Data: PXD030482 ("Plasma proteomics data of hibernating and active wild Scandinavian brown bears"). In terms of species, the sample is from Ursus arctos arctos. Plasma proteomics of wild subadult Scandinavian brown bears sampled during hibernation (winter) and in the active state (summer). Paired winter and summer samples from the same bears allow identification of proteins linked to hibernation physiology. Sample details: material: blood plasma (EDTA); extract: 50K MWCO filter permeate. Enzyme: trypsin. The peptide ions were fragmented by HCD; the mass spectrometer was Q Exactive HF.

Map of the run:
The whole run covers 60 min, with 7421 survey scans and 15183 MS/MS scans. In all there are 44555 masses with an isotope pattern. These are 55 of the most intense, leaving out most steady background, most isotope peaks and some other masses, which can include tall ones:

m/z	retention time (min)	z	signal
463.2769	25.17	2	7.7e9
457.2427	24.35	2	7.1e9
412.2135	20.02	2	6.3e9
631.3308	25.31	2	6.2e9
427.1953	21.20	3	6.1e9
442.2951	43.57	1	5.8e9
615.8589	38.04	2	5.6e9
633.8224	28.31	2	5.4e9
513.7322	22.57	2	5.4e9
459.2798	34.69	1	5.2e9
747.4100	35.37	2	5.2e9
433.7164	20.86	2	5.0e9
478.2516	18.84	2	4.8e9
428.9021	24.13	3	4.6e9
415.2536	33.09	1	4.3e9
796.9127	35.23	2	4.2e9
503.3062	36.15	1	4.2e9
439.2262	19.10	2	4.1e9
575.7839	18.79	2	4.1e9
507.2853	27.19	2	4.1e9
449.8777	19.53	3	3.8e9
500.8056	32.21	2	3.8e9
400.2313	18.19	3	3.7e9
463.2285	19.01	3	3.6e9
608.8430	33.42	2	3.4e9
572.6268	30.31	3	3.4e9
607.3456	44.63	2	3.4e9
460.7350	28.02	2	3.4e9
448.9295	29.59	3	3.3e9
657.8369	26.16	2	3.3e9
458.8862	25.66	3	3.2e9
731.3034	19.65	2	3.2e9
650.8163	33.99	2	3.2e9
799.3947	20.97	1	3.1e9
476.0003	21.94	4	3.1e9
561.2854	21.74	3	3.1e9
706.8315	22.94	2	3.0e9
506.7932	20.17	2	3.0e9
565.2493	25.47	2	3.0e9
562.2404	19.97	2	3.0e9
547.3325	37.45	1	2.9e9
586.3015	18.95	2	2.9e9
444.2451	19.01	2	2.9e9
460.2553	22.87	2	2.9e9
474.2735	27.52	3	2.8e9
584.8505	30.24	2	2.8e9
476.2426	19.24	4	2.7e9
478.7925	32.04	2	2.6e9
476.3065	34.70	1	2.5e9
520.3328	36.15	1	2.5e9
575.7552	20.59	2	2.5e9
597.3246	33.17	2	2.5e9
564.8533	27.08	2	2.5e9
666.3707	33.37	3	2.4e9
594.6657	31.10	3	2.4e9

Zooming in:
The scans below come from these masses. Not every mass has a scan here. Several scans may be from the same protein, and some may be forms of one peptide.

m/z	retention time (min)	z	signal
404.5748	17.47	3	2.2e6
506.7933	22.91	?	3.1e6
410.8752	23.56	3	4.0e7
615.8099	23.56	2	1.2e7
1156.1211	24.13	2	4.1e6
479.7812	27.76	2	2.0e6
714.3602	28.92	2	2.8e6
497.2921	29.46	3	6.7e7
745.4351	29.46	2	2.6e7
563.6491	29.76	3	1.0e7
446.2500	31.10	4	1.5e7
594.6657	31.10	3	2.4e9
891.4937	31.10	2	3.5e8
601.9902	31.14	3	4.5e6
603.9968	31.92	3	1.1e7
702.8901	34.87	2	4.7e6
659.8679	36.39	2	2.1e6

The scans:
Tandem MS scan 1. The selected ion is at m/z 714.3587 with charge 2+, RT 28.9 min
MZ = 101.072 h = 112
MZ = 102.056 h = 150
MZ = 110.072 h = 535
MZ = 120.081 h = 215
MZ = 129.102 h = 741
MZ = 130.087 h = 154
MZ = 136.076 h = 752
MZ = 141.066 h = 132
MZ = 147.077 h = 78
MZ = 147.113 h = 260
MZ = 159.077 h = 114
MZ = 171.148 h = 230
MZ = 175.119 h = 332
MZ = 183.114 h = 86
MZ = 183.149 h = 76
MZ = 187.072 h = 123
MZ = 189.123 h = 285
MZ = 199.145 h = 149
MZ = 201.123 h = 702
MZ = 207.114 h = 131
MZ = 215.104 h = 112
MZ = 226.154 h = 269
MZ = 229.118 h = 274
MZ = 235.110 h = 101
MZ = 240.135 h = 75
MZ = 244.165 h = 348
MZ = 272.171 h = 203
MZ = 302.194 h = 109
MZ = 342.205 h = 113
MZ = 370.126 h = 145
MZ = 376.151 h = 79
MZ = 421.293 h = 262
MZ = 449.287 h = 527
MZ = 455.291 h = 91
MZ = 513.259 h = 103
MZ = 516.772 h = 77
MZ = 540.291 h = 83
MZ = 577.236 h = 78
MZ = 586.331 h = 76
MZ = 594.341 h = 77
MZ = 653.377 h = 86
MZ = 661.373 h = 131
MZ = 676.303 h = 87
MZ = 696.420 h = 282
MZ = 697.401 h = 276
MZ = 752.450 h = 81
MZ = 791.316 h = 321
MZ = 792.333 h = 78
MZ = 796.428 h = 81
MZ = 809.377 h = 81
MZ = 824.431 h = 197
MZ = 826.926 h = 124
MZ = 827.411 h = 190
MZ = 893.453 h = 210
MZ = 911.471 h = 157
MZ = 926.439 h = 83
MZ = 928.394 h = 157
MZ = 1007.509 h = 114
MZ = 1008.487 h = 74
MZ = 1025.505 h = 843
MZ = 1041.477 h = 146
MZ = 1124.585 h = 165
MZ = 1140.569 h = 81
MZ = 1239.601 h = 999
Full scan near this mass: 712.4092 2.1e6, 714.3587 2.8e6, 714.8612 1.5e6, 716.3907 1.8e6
Shortlist:
1. VVLHPDYSNVDIG: confident
From: Haptoglobin (A0A452S2W8, Ursus americanus)
Fragment ions: 189.123 (y2), 199.145 (b2), 449.287 (b4), 661.373 (b6), 824.431 (b7), 911.471 (b8), 1025.505 (b9), 513.259 (b9++), 1124.585 (b10), 1239.601 (b11), 893.453 (b8-H2O), 1007.509 (b9-H2O), 1008.487 (b9-NH3), 171.148 (a2), 421.293 (a4), 201.123 (internal-DI-CO), 215.104 (internal-VD), 229.118 (internal-DI), 376.151 (internal-PDY), 110.072 (imm H), 136.076 (imm Y)

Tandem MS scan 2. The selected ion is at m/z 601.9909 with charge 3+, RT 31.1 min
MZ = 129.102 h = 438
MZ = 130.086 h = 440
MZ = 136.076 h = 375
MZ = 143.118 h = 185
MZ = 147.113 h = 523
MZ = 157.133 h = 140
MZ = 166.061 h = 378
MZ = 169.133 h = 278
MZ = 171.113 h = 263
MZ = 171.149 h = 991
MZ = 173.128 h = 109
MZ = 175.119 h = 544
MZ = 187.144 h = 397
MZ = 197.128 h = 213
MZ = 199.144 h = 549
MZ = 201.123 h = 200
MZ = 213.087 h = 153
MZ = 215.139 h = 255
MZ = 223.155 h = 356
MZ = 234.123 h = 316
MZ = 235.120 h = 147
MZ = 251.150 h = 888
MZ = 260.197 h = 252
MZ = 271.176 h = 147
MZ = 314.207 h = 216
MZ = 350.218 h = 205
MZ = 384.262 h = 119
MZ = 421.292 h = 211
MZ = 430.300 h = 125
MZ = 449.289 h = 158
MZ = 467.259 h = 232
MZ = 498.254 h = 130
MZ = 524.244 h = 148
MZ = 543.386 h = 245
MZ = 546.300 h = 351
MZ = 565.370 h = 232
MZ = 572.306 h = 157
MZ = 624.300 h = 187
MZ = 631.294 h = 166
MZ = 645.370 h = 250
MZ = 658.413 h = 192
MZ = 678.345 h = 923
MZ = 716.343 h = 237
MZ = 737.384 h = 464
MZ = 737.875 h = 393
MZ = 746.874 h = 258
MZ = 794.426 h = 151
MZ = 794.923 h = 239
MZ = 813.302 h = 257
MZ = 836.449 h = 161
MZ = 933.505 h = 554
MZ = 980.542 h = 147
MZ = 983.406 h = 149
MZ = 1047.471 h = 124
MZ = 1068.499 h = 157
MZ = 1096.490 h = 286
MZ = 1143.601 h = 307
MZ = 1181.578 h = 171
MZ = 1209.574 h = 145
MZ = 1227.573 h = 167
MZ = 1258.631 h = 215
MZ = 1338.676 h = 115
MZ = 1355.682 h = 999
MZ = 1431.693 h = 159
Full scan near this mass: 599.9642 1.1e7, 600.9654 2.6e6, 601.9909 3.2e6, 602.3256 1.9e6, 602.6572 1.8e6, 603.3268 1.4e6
Shortlist: not identified

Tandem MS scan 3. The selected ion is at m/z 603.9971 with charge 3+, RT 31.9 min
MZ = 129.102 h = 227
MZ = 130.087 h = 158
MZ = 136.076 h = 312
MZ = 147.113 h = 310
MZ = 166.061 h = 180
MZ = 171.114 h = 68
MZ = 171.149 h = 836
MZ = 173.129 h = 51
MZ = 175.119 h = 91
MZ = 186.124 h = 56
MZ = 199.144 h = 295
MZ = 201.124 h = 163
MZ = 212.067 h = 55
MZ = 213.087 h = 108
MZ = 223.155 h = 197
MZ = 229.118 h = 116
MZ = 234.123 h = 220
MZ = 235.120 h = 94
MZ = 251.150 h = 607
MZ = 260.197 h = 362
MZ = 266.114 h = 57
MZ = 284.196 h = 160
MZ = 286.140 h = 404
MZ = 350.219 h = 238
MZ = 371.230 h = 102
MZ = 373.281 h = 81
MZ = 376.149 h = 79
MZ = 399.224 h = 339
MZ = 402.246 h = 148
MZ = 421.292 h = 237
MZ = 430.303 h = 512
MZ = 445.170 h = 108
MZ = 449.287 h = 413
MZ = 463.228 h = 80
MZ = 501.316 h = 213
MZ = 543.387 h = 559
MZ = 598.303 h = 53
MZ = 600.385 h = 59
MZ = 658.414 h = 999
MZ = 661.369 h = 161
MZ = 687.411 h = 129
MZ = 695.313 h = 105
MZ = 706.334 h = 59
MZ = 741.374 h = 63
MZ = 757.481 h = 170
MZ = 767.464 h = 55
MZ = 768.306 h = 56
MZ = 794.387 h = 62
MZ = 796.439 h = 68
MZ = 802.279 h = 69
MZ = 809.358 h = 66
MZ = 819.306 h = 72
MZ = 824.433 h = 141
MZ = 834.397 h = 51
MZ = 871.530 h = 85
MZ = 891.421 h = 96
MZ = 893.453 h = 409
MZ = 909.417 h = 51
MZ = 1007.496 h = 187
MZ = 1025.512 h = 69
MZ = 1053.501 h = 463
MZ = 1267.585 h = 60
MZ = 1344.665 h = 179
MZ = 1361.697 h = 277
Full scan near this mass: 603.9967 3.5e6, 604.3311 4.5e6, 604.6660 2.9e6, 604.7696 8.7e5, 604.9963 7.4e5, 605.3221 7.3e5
Relative to scan 1, this peptide measures about 382.27 Da heavier. The peaks in common include that scan's b2, b4, b6 and b7.
Shortlist:
1. VVLHPDYS[+27.9949]NVDIGLIK: fairly confident
From: Haptoglobin (A0A452S2W8, Ursus americanus)
Fragment ions: 147.113 (y1), 260.197 (y2), 373.281 (y3), 430.303 (y4), 543.387 (y5), 658.414 (y6), 757.481 (y7), 871.530 (y8), 1361.697 (y12), 199.144 (b2), 449.287 (b4), 661.369 (b6), 824.433 (b7), 1053.501 (b9), 1267.585 (b11), 129.102 (y1-H2O), 130.087 (y1-NH3), 1344.665 (y12-NH3), 741.374 (y13-NH3++), 171.149 (a2), 421.292 (a4), 796.439 (a7), 1025.512 (a9), 171.114 (internal-IG), 201.124 (internal-DI-CO), 213.087 (internal-PD), 223.155 (internal-LH-CO), 229.118 (internal-DI), 235.120 (internal-HP), 251.150 (internal-LH), 284.196 (internal-IGL), 286.140 (internal-DIG), 350.219 (internal-VLH), 376.149 (internal-PDY), 399.224 (internal-DIGL), 463.228 (internal-LHPD), 136.076 (imm Y)

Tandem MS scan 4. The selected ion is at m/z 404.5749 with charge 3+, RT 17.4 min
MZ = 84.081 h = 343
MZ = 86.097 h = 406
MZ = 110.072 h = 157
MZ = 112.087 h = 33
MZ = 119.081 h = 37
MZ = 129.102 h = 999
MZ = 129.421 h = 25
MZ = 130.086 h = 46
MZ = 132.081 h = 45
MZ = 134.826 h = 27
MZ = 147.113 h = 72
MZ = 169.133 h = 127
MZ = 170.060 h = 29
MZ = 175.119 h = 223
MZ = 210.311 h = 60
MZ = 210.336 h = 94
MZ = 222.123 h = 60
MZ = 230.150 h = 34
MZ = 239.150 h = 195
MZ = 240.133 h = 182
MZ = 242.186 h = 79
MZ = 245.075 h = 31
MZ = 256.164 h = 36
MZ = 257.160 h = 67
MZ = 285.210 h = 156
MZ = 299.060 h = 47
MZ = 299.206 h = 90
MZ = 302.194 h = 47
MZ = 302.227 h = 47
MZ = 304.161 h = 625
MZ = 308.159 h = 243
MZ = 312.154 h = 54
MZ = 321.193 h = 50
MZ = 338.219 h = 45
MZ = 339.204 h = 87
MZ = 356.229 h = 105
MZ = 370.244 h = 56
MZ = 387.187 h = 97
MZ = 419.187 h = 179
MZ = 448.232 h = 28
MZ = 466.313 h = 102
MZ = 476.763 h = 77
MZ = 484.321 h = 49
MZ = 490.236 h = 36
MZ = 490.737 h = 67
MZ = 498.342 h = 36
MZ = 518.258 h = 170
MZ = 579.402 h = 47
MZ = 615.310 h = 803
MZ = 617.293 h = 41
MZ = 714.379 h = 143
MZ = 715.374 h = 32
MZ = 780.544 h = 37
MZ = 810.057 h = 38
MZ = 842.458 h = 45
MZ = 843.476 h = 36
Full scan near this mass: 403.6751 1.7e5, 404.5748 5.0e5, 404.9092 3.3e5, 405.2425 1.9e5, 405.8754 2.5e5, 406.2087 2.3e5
Shortlist:
1. LKQKVPVDER: confident
From: Haptoglobin (A0A452S2W8, Ursus americanus)
Fragment ions: 175.119 (y1), 304.161 (y2), 419.187 (y3), 518.258 (y4), 615.310 (y5), 308.159 (y5++), 714.379 (y6), 242.186 (b2), 370.244 (b3), 498.342 (b4), 299.206 (b5++), 476.763 (y8-H2O++), 579.402 (b5-H2O), 245.075 (internal-DE), 257.160 (internal-KQ), 312.154 (internal-PVD), 356.229 (internal-QKV), 484.321 (internal-KQKV), 84.081 (imm K-NH3), 86.097 (imm L/I), 112.087 (imm R-NH3)

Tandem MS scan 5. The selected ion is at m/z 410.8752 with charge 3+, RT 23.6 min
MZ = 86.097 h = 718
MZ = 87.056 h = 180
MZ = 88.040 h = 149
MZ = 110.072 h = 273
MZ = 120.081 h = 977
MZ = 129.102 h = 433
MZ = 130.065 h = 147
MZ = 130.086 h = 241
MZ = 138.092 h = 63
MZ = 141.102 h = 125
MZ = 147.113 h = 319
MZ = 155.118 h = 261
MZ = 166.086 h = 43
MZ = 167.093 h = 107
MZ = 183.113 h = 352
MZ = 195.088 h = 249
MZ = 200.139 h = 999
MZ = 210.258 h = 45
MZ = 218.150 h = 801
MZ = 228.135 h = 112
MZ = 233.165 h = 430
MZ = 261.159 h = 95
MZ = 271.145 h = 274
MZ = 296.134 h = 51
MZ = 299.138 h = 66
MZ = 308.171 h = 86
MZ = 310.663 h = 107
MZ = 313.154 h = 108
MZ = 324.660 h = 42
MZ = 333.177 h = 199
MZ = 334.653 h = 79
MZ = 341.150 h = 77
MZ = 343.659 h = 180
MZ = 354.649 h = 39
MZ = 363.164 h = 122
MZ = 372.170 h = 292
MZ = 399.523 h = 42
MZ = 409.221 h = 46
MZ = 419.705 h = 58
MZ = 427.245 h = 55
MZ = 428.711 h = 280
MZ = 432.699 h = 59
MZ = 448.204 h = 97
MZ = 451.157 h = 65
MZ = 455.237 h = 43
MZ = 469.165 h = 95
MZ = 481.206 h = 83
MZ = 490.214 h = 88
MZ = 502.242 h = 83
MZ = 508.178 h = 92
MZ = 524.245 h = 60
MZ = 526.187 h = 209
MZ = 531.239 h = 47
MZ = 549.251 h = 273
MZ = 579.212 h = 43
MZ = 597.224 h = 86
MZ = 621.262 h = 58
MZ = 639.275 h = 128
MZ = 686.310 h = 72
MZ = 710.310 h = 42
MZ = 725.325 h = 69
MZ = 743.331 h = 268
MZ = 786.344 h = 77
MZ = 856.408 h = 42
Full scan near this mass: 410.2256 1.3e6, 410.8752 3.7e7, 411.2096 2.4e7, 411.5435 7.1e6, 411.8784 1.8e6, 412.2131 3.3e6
Shortlist:
1. NLFLGHTDDAK: confident
From: Haptoglobin (A0A452S2W8, Ursus americanus)
Fragment ions: 147.113 (y1), 218.150 (y2), 333.177 (y3), 167.093 (y3++), 448.204 (y4), 549.251 (y5), 686.310 (y6), 343.659 (y6++), 743.331 (y7), 372.170 (y7++), 856.408 (y8), 428.711 (y8++), 502.242 (y9++), 228.135 (b2), 129.102 (y1-H2O), 130.086 (y1-NH3), 531.239 (y5-H2O), 334.653 (y6-H2O++), 725.325 (y7-H2O), 363.164 (y7-H2O++), 419.705 (y8-H2O++), 87.056 (a1), 200.139 (a2), 195.088 (internal-GH), 233.165 (internal-LF-CO), 261.159 (internal-LF), 296.134 (internal-GHT), 308.171 (internal-LGH), 409.221 (internal-LGHT), 455.237 (internal-FLGH), 469.165 (internal-HTDD), 86.097 (imm L/I), 88.040 (imm D), 110.072 (imm H), 120.081 (imm F)

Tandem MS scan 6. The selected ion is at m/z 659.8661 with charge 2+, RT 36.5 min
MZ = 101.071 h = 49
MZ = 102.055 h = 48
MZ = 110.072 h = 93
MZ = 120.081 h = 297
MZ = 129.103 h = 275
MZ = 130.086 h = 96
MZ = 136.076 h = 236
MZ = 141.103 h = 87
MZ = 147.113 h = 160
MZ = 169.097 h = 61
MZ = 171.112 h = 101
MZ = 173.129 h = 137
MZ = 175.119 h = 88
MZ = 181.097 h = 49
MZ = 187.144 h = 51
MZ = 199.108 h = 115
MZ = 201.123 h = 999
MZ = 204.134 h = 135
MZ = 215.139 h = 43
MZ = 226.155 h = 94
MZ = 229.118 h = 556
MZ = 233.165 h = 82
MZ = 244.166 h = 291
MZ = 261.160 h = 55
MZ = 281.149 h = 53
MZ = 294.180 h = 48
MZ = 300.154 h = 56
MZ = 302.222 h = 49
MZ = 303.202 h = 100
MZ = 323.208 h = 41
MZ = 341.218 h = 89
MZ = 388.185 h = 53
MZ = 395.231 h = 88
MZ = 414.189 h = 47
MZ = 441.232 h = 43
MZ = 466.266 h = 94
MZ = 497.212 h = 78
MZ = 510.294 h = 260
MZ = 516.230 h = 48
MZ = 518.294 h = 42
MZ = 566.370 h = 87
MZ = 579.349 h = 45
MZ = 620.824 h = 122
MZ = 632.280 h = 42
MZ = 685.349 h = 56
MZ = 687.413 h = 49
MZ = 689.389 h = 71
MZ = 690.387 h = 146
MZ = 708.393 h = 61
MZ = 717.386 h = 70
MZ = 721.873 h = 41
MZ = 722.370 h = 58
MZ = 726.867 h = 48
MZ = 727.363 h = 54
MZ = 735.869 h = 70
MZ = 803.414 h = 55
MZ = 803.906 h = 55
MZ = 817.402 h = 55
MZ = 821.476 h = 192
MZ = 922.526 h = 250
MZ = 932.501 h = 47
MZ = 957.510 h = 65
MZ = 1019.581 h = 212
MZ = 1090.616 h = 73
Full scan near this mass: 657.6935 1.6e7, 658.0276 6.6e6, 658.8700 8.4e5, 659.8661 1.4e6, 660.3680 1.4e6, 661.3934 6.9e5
Shortlist:
1. DIAPTLT[+27.9949]LYVGK: fairly confident
From: Haptoglobin (A0A452S2W8, Ursus americanus)
Fragment ions: 147.113 (y1), 204.134 (y2), 303.202 (y3), 466.266 (y4), 579.349 (y5), 708.393 (y6), 821.476 (y7), 922.526 (y8), 1019.581 (y9), 510.294 (y9++), 1090.616 (y10), 229.118 (b2), 300.154 (b3), 129.103 (y1-H2O), 130.086 (y1-NH3), 690.387 (y6-H2O), 722.370 (b7-H2O), 201.123 (a2), 141.103 (internal-AP-CO), 169.097 (internal-AP), 171.112 (internal-PT-CO), 181.097 (internal-PT-H2O), 187.144 (internal-TL-CO), 199.108 (internal-PT), 215.139 (internal-TL), 441.232 (internal-PTLT[+27.9949]), 717.386 (internal-PTLT[+27.9949]LY), 136.076 (imm Y)

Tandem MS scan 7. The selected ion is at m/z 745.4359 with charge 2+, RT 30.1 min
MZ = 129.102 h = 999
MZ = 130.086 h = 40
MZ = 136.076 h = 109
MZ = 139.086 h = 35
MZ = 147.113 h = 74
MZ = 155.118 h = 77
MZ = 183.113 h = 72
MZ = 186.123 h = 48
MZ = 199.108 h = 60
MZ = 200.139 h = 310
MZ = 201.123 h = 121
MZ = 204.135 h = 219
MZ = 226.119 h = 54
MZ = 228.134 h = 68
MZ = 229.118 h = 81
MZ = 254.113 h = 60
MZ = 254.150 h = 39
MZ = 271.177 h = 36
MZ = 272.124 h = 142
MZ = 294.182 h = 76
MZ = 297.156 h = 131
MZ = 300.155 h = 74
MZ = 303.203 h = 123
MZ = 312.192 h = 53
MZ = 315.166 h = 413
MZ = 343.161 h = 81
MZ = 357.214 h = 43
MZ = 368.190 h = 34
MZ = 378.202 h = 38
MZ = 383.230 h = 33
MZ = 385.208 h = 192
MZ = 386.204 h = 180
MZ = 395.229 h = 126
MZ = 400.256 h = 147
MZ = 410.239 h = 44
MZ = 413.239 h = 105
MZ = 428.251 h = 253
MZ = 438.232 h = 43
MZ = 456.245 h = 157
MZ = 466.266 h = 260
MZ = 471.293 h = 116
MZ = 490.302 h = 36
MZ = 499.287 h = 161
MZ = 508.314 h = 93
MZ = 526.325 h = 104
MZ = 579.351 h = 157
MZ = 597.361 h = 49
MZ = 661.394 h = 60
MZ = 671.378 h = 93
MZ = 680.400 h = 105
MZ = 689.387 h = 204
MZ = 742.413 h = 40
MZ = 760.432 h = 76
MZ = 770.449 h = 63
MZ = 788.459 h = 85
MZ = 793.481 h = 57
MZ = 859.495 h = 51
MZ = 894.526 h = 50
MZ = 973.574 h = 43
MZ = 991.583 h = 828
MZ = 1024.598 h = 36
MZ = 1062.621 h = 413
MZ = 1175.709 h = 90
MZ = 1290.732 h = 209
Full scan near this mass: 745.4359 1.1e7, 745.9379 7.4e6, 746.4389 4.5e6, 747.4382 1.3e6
Compared with scan 6, this peptide measures about 171.14 Da heavier. The peaks in common include scan 6's y1, y2, y3, y4 and y5.
Shortlist:
1. AKDIAPTLTLYVGK: confident
From: Haptoglobin (A0A452S2W8, Ursus americanus)
Fragment ions: 147.113 (y1), 204.135 (y2), 303.203 (y3), 466.266 (y4), 579.351 (y5), 680.400 (y6), 793.481 (y7), 894.526 (y8), 991.583 (y9), 1062.621 (y10), 1175.709 (y11), 1290.732 (y12), 200.139 (b2), 315.166 (b3), 428.251 (b4), 499.287 (b5), 1024.598 (b10), 129.102 (y1-H2O), 130.086 (y1-NH3), 186.123 (y2-H2O), 973.574 (y9-H2O), 183.113 (b2-NH3), 297.156 (b3-H2O), 410.239 (b4-H2O), 400.256 (a4), 471.293 (a5), 199.108 (internal-PT), 201.123 (internal-DI-CO), 229.118 (internal-DI), 294.182 (internal-PTL-H2O), 300.155 (internal-DIA), 312.192 (internal-PTL), 357.214 (internal-KDI), 378.202 (internal-TLY), 383.230 (internal-IAPT), 413.239 (internal-PTLT), 526.325 (internal-PTLTL), 689.387 (internal-PTLTLY), 136.076 (imm Y)

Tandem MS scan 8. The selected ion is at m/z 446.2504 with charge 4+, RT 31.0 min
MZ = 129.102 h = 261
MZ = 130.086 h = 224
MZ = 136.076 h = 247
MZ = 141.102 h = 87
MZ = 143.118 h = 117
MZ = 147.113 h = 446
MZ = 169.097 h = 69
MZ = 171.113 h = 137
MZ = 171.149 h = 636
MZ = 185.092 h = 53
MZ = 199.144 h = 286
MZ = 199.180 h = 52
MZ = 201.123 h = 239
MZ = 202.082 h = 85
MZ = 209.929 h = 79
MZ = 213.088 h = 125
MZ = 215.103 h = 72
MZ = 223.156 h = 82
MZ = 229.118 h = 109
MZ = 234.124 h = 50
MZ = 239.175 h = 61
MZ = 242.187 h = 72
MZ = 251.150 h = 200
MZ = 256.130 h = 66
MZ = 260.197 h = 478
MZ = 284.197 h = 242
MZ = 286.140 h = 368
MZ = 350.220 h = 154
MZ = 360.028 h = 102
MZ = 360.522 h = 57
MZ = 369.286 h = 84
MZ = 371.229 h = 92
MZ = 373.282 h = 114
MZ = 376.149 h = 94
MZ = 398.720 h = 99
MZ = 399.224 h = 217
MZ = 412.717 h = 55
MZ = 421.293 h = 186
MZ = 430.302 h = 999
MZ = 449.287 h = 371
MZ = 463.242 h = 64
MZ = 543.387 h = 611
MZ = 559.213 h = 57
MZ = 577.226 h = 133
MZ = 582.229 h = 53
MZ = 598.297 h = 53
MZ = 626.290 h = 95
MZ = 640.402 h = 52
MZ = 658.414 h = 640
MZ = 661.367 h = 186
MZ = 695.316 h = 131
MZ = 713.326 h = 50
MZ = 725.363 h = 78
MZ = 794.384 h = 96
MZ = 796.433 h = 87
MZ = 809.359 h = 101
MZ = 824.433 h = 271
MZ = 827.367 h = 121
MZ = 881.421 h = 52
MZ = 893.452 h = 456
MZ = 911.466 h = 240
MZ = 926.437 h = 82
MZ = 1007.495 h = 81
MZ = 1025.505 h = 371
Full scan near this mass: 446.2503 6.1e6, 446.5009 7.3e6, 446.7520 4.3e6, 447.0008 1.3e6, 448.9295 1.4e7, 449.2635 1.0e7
Compared with scan 3, the neutral mass is about 28.00 Da lighter. Recurring here: that scan's b6, b7, y1, y2, y3, y4, y5 and y6. Shifted by that mass: scan 3's b9 to 1025.505.
Shortlist:
1. VVLHPDYSNVDIGLIK: confident
From: Haptoglobin (A0A452S2W8, Ursus americanus)
Fragment ions: 147.113 (y1), 260.197 (y2), 373.282 (y3), 430.302 (y4), 543.387 (y5), 658.414 (y6), 199.144 (b2), 449.287 (b4), 661.367 (b6), 824.433 (b7), 412.717 (b7++), 911.466 (b8), 1025.505 (b9), 129.102 (y1-H2O), 130.086 (y1-NH3), 242.187 (y2-H2O), 640.402 (y6-H2O), 893.452 (b8-H2O), 1007.495 (b9-H2O), 171.149 (a2), 421.293 (a4), 796.433 (a7), 143.118 (internal-IG-CO), 171.113 (internal-IG), 185.092 (internal-PD-CO), 201.123 (internal-DI-CO), 202.082 (internal-SN), 213.088 (internal-PD), 215.103 (internal-VD), 223.156 (internal-LH-CO), 229.118 (internal-DI), 251.150 (internal-LH), 284.197 (internal-IGL), 286.140 (internal-DIG), 350.220 (internal-VLH), 376.149 (internal-PDY), 399.224 (internal-DIGL), 577.226 (internal-PDYSN), 136.076 (imm Y)

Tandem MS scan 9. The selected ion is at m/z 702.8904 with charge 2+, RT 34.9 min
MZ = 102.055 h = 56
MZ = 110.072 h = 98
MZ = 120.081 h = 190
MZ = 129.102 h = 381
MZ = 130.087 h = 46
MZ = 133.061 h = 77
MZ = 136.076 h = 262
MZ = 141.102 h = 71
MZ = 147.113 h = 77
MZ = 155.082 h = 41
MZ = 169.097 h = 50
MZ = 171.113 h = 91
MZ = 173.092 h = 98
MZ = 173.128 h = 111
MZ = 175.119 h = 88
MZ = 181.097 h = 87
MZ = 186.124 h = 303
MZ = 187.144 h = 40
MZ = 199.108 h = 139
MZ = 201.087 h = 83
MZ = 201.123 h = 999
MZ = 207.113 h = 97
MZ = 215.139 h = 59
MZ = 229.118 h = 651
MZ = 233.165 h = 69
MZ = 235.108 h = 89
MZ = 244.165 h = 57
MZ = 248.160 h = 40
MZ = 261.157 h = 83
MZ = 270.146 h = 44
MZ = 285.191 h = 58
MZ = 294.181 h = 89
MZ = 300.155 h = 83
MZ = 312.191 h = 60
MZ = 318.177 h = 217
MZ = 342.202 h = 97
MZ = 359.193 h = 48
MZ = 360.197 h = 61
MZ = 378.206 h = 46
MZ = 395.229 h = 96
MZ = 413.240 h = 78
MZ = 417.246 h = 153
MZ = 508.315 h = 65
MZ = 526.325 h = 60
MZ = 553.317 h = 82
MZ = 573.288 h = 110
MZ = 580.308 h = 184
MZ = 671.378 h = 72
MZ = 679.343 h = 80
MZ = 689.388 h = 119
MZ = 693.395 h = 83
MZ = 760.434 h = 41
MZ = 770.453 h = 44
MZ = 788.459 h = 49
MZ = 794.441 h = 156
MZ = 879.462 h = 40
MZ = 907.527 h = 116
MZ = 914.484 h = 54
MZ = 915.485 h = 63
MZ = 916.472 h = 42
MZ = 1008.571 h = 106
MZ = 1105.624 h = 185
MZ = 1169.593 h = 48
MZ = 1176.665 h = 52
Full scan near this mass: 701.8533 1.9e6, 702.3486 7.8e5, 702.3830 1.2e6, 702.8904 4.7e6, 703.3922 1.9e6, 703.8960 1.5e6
Compared with scan 6, the neutral mass is about 86.05 Da heavier. Shared peaks include scan 6's b2 and b3. Shifted by that mass, divided by the ion's charge: scan 6's y6 to 794.441 (y7 here), y7 to 907.527 (y8 here), y8 to 1008.571 (y9 here), y9 to 1105.624 (y10 here), y9++ to 553.317 (y10++ here).
Shortlist:
1. DIAPTLTLYVGKN: confident
From: Haptoglobin (A0A452S2W8, Ursus americanus)
Fragment ions: 133.061 (y1), 261.157 (y2), 318.177 (y3), 417.246 (y4), 580.308 (y5), 693.395 (y6), 794.441 (y7), 907.527 (y8), 1008.571 (y9), 1105.624 (y10), 553.317 (y10++), 1176.665 (y11), 229.118 (b2), 300.155 (b3), 201.123 (a2), 141.102 (internal-AP-CO), 169.097 (internal-AP), 171.113 (internal-PT-CO), 181.097 (internal-PT-H2O), 186.124 (internal-GK), 187.144 (internal-TL-CO), 199.108 (internal-PT), 215.139 (internal-TL), 270.146 (internal-APT), 285.191 (internal-VGK), 294.181 (internal-PTL-H2O), 312.191 (internal-PTL), 413.240 (internal-PTLT), 526.325 (internal-PTLTL), 689.388 (internal-PTLTLY), 136.076 (imm Y)

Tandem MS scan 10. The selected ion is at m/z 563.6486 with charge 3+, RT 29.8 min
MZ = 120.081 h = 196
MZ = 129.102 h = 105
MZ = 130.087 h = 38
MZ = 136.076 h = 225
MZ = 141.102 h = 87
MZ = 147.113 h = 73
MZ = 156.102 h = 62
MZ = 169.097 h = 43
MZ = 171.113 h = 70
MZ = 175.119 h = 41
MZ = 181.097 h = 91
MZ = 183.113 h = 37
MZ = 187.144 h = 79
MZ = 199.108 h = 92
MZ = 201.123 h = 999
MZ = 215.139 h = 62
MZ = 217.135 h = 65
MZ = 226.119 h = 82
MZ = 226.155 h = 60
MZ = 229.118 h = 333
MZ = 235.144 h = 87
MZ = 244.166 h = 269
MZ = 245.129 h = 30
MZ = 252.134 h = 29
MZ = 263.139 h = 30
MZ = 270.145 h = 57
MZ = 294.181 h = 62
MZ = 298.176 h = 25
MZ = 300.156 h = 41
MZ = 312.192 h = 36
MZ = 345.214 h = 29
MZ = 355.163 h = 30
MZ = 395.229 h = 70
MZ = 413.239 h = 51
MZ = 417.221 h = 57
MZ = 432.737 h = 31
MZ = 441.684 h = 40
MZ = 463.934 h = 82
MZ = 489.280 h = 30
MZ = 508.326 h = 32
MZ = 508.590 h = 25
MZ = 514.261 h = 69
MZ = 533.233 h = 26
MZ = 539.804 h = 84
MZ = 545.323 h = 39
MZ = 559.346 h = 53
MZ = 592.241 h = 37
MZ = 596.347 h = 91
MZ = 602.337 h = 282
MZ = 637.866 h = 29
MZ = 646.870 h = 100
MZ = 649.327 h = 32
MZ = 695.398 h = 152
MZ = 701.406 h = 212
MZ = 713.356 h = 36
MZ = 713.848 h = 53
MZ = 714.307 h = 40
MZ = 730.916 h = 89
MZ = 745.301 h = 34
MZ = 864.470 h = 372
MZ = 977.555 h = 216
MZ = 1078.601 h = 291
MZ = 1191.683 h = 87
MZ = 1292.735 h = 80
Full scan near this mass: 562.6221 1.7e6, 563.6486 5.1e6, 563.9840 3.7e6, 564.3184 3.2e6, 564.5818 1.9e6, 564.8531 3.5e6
Relative to scan 9, the neutral mass is about 284.16 Da heavier. The peaks in common include that scan's b2 and b3. Moved by the same mass: scan 9's y1 to 417.221 (y3 here), y3 to 602.337 (y5 here), y4 to 701.406 (y6 here), y5 to 864.470 (y7 here), y6 to 977.555 (y8 here).
Shortlist:
1. DIAPTLTLYVGKNQR: confident
From: Haptoglobin (A0A452S2W8, Ursus americanus)
Fragment ions: 175.119 (y1), 417.221 (y3), 602.337 (y5), 701.406 (y6), 864.470 (y7), 432.737 (y7++), 977.555 (y8), 489.280 (y8++), 1078.601 (y9), 539.804 (y9++), 1191.683 (y10), 596.347 (y10++), 1292.735 (y11), 646.870 (y11++), 695.398 (y12++), 463.934 (y12+++), 730.916 (y13++), 229.118 (b2), 300.156 (b3), 637.866 (y11-H2O++), 201.123 (a2), 141.102 (internal-AP-CO), 169.097 (internal-AP), 171.113 (internal-PT-CO), 181.097 (internal-PT-H2O), 187.144 (internal-TL-CO), 199.108 (internal-PT), 215.139 (internal-TL), 235.144 (internal-YV-CO), 252.134 (internal-APT-H2O), 263.139 (internal-YV), 270.145 (internal-APT), 294.181 (internal-PTL-H2O), 312.192 (internal-PTL), 413.239 (internal-PTLT), 136.076 (imm Y)

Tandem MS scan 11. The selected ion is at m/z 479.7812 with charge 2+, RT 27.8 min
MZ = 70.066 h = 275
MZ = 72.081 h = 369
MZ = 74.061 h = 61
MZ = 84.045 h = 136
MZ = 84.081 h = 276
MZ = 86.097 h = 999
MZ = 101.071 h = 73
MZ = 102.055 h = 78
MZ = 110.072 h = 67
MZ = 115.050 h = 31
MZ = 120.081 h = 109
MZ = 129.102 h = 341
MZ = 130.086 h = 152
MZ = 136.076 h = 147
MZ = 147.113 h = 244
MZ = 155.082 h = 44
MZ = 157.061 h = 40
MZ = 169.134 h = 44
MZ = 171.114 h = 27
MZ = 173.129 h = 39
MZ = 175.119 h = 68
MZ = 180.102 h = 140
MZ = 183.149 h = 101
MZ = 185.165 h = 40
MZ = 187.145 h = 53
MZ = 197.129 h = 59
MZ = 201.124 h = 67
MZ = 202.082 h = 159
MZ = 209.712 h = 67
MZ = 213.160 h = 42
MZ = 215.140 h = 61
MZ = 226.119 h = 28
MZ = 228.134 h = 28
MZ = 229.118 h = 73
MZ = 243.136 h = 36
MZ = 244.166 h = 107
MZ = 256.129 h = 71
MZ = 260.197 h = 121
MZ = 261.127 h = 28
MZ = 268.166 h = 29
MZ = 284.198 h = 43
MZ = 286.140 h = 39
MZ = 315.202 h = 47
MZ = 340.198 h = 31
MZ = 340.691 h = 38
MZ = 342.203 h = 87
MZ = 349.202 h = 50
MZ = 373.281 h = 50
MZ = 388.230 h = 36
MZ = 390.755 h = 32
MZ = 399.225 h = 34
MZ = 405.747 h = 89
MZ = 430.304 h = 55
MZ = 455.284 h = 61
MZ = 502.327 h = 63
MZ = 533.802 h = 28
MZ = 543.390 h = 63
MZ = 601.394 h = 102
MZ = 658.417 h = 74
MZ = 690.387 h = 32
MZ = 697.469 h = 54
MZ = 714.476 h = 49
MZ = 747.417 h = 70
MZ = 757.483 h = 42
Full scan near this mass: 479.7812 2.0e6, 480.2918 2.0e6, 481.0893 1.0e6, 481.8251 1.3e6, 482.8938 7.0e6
Against scan 8, the neutral mass is about 823.42 Da lighter. The peaks in common include that scan's y1, y2, y3, y4, y5 and y6. Shifted by that mass: scan 8's b9 to 202.082 (b2 here).
Shortlist:
1. SNVDIGLIK: confident
From: Haptoglobin (A0A452S2W8, Ursus americanus)
Fragment ions: 147.113 (y1), 260.197 (y2), 373.281 (y3), 430.304 (y4), 543.390 (y5), 658.417 (y6), 757.483 (y7), 202.082 (b2), 129.102 (y1-H2O), 130.086 (y1-NH3), 284.198 (internal-IGL), 286.140 (internal-DIG), 399.225 (internal-DIGL), 72.081 (imm V), 84.081 (imm K-NH3), 86.097 (imm L/I)

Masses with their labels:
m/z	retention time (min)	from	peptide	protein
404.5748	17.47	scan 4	LKQKVPVDER	Haptoglobin (A0A452S2W8)
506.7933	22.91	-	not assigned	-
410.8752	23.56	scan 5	NLFLGHTDDAK	Haptoglobin (A0A452S2W8)
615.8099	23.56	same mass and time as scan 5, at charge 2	NLFLGHTDDAK	Haptoglobin (A0A452S2W8)
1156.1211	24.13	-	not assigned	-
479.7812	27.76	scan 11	SNVDIGLIK	Haptoglobin (A0A452S2W8)
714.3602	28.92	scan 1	VVLHPDYSNVDIG	Haptoglobin (A0A452S2W8)
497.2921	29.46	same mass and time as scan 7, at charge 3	AKDIAPTLTLYVGK	Haptoglobin (A0A452S2W8)
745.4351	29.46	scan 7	AKDIAPTLTLYVGK	Haptoglobin (A0A452S2W8)
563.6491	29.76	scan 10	DIAPTLTLYVGKNQR	Haptoglobin (A0A452S2W8)
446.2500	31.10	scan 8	VVLHPDYSNVDIGLIK	Haptoglobin (A0A452S2W8)
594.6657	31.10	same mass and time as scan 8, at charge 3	VVLHPDYSNVDIGLIK	Haptoglobin (A0A452S2W8)
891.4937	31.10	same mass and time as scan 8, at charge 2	VVLHPDYSNVDIGLIK	Haptoglobin (A0A452S2W8)
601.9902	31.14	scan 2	not assigned	-
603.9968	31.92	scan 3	VVLHPDYS[+27.9949]NVDIGLIK	Haptoglobin (A0A452S2W8)
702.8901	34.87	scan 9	DIAPTLTLYVGKN	Haptoglobin (A0A452S2W8)
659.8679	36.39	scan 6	DIAPTLT[+27.9949]LYVGK	Haptoglobin (A0A452S2W8)

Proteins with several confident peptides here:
- Scans 1, 3, 4, 5, 6, 7, 8, 9, 10 and 11: 9 peptides of Haptoglobin (A0A452S2W8, Ursus americanus). These scans cover residues 143-170 and 176-201 of its 346 residues.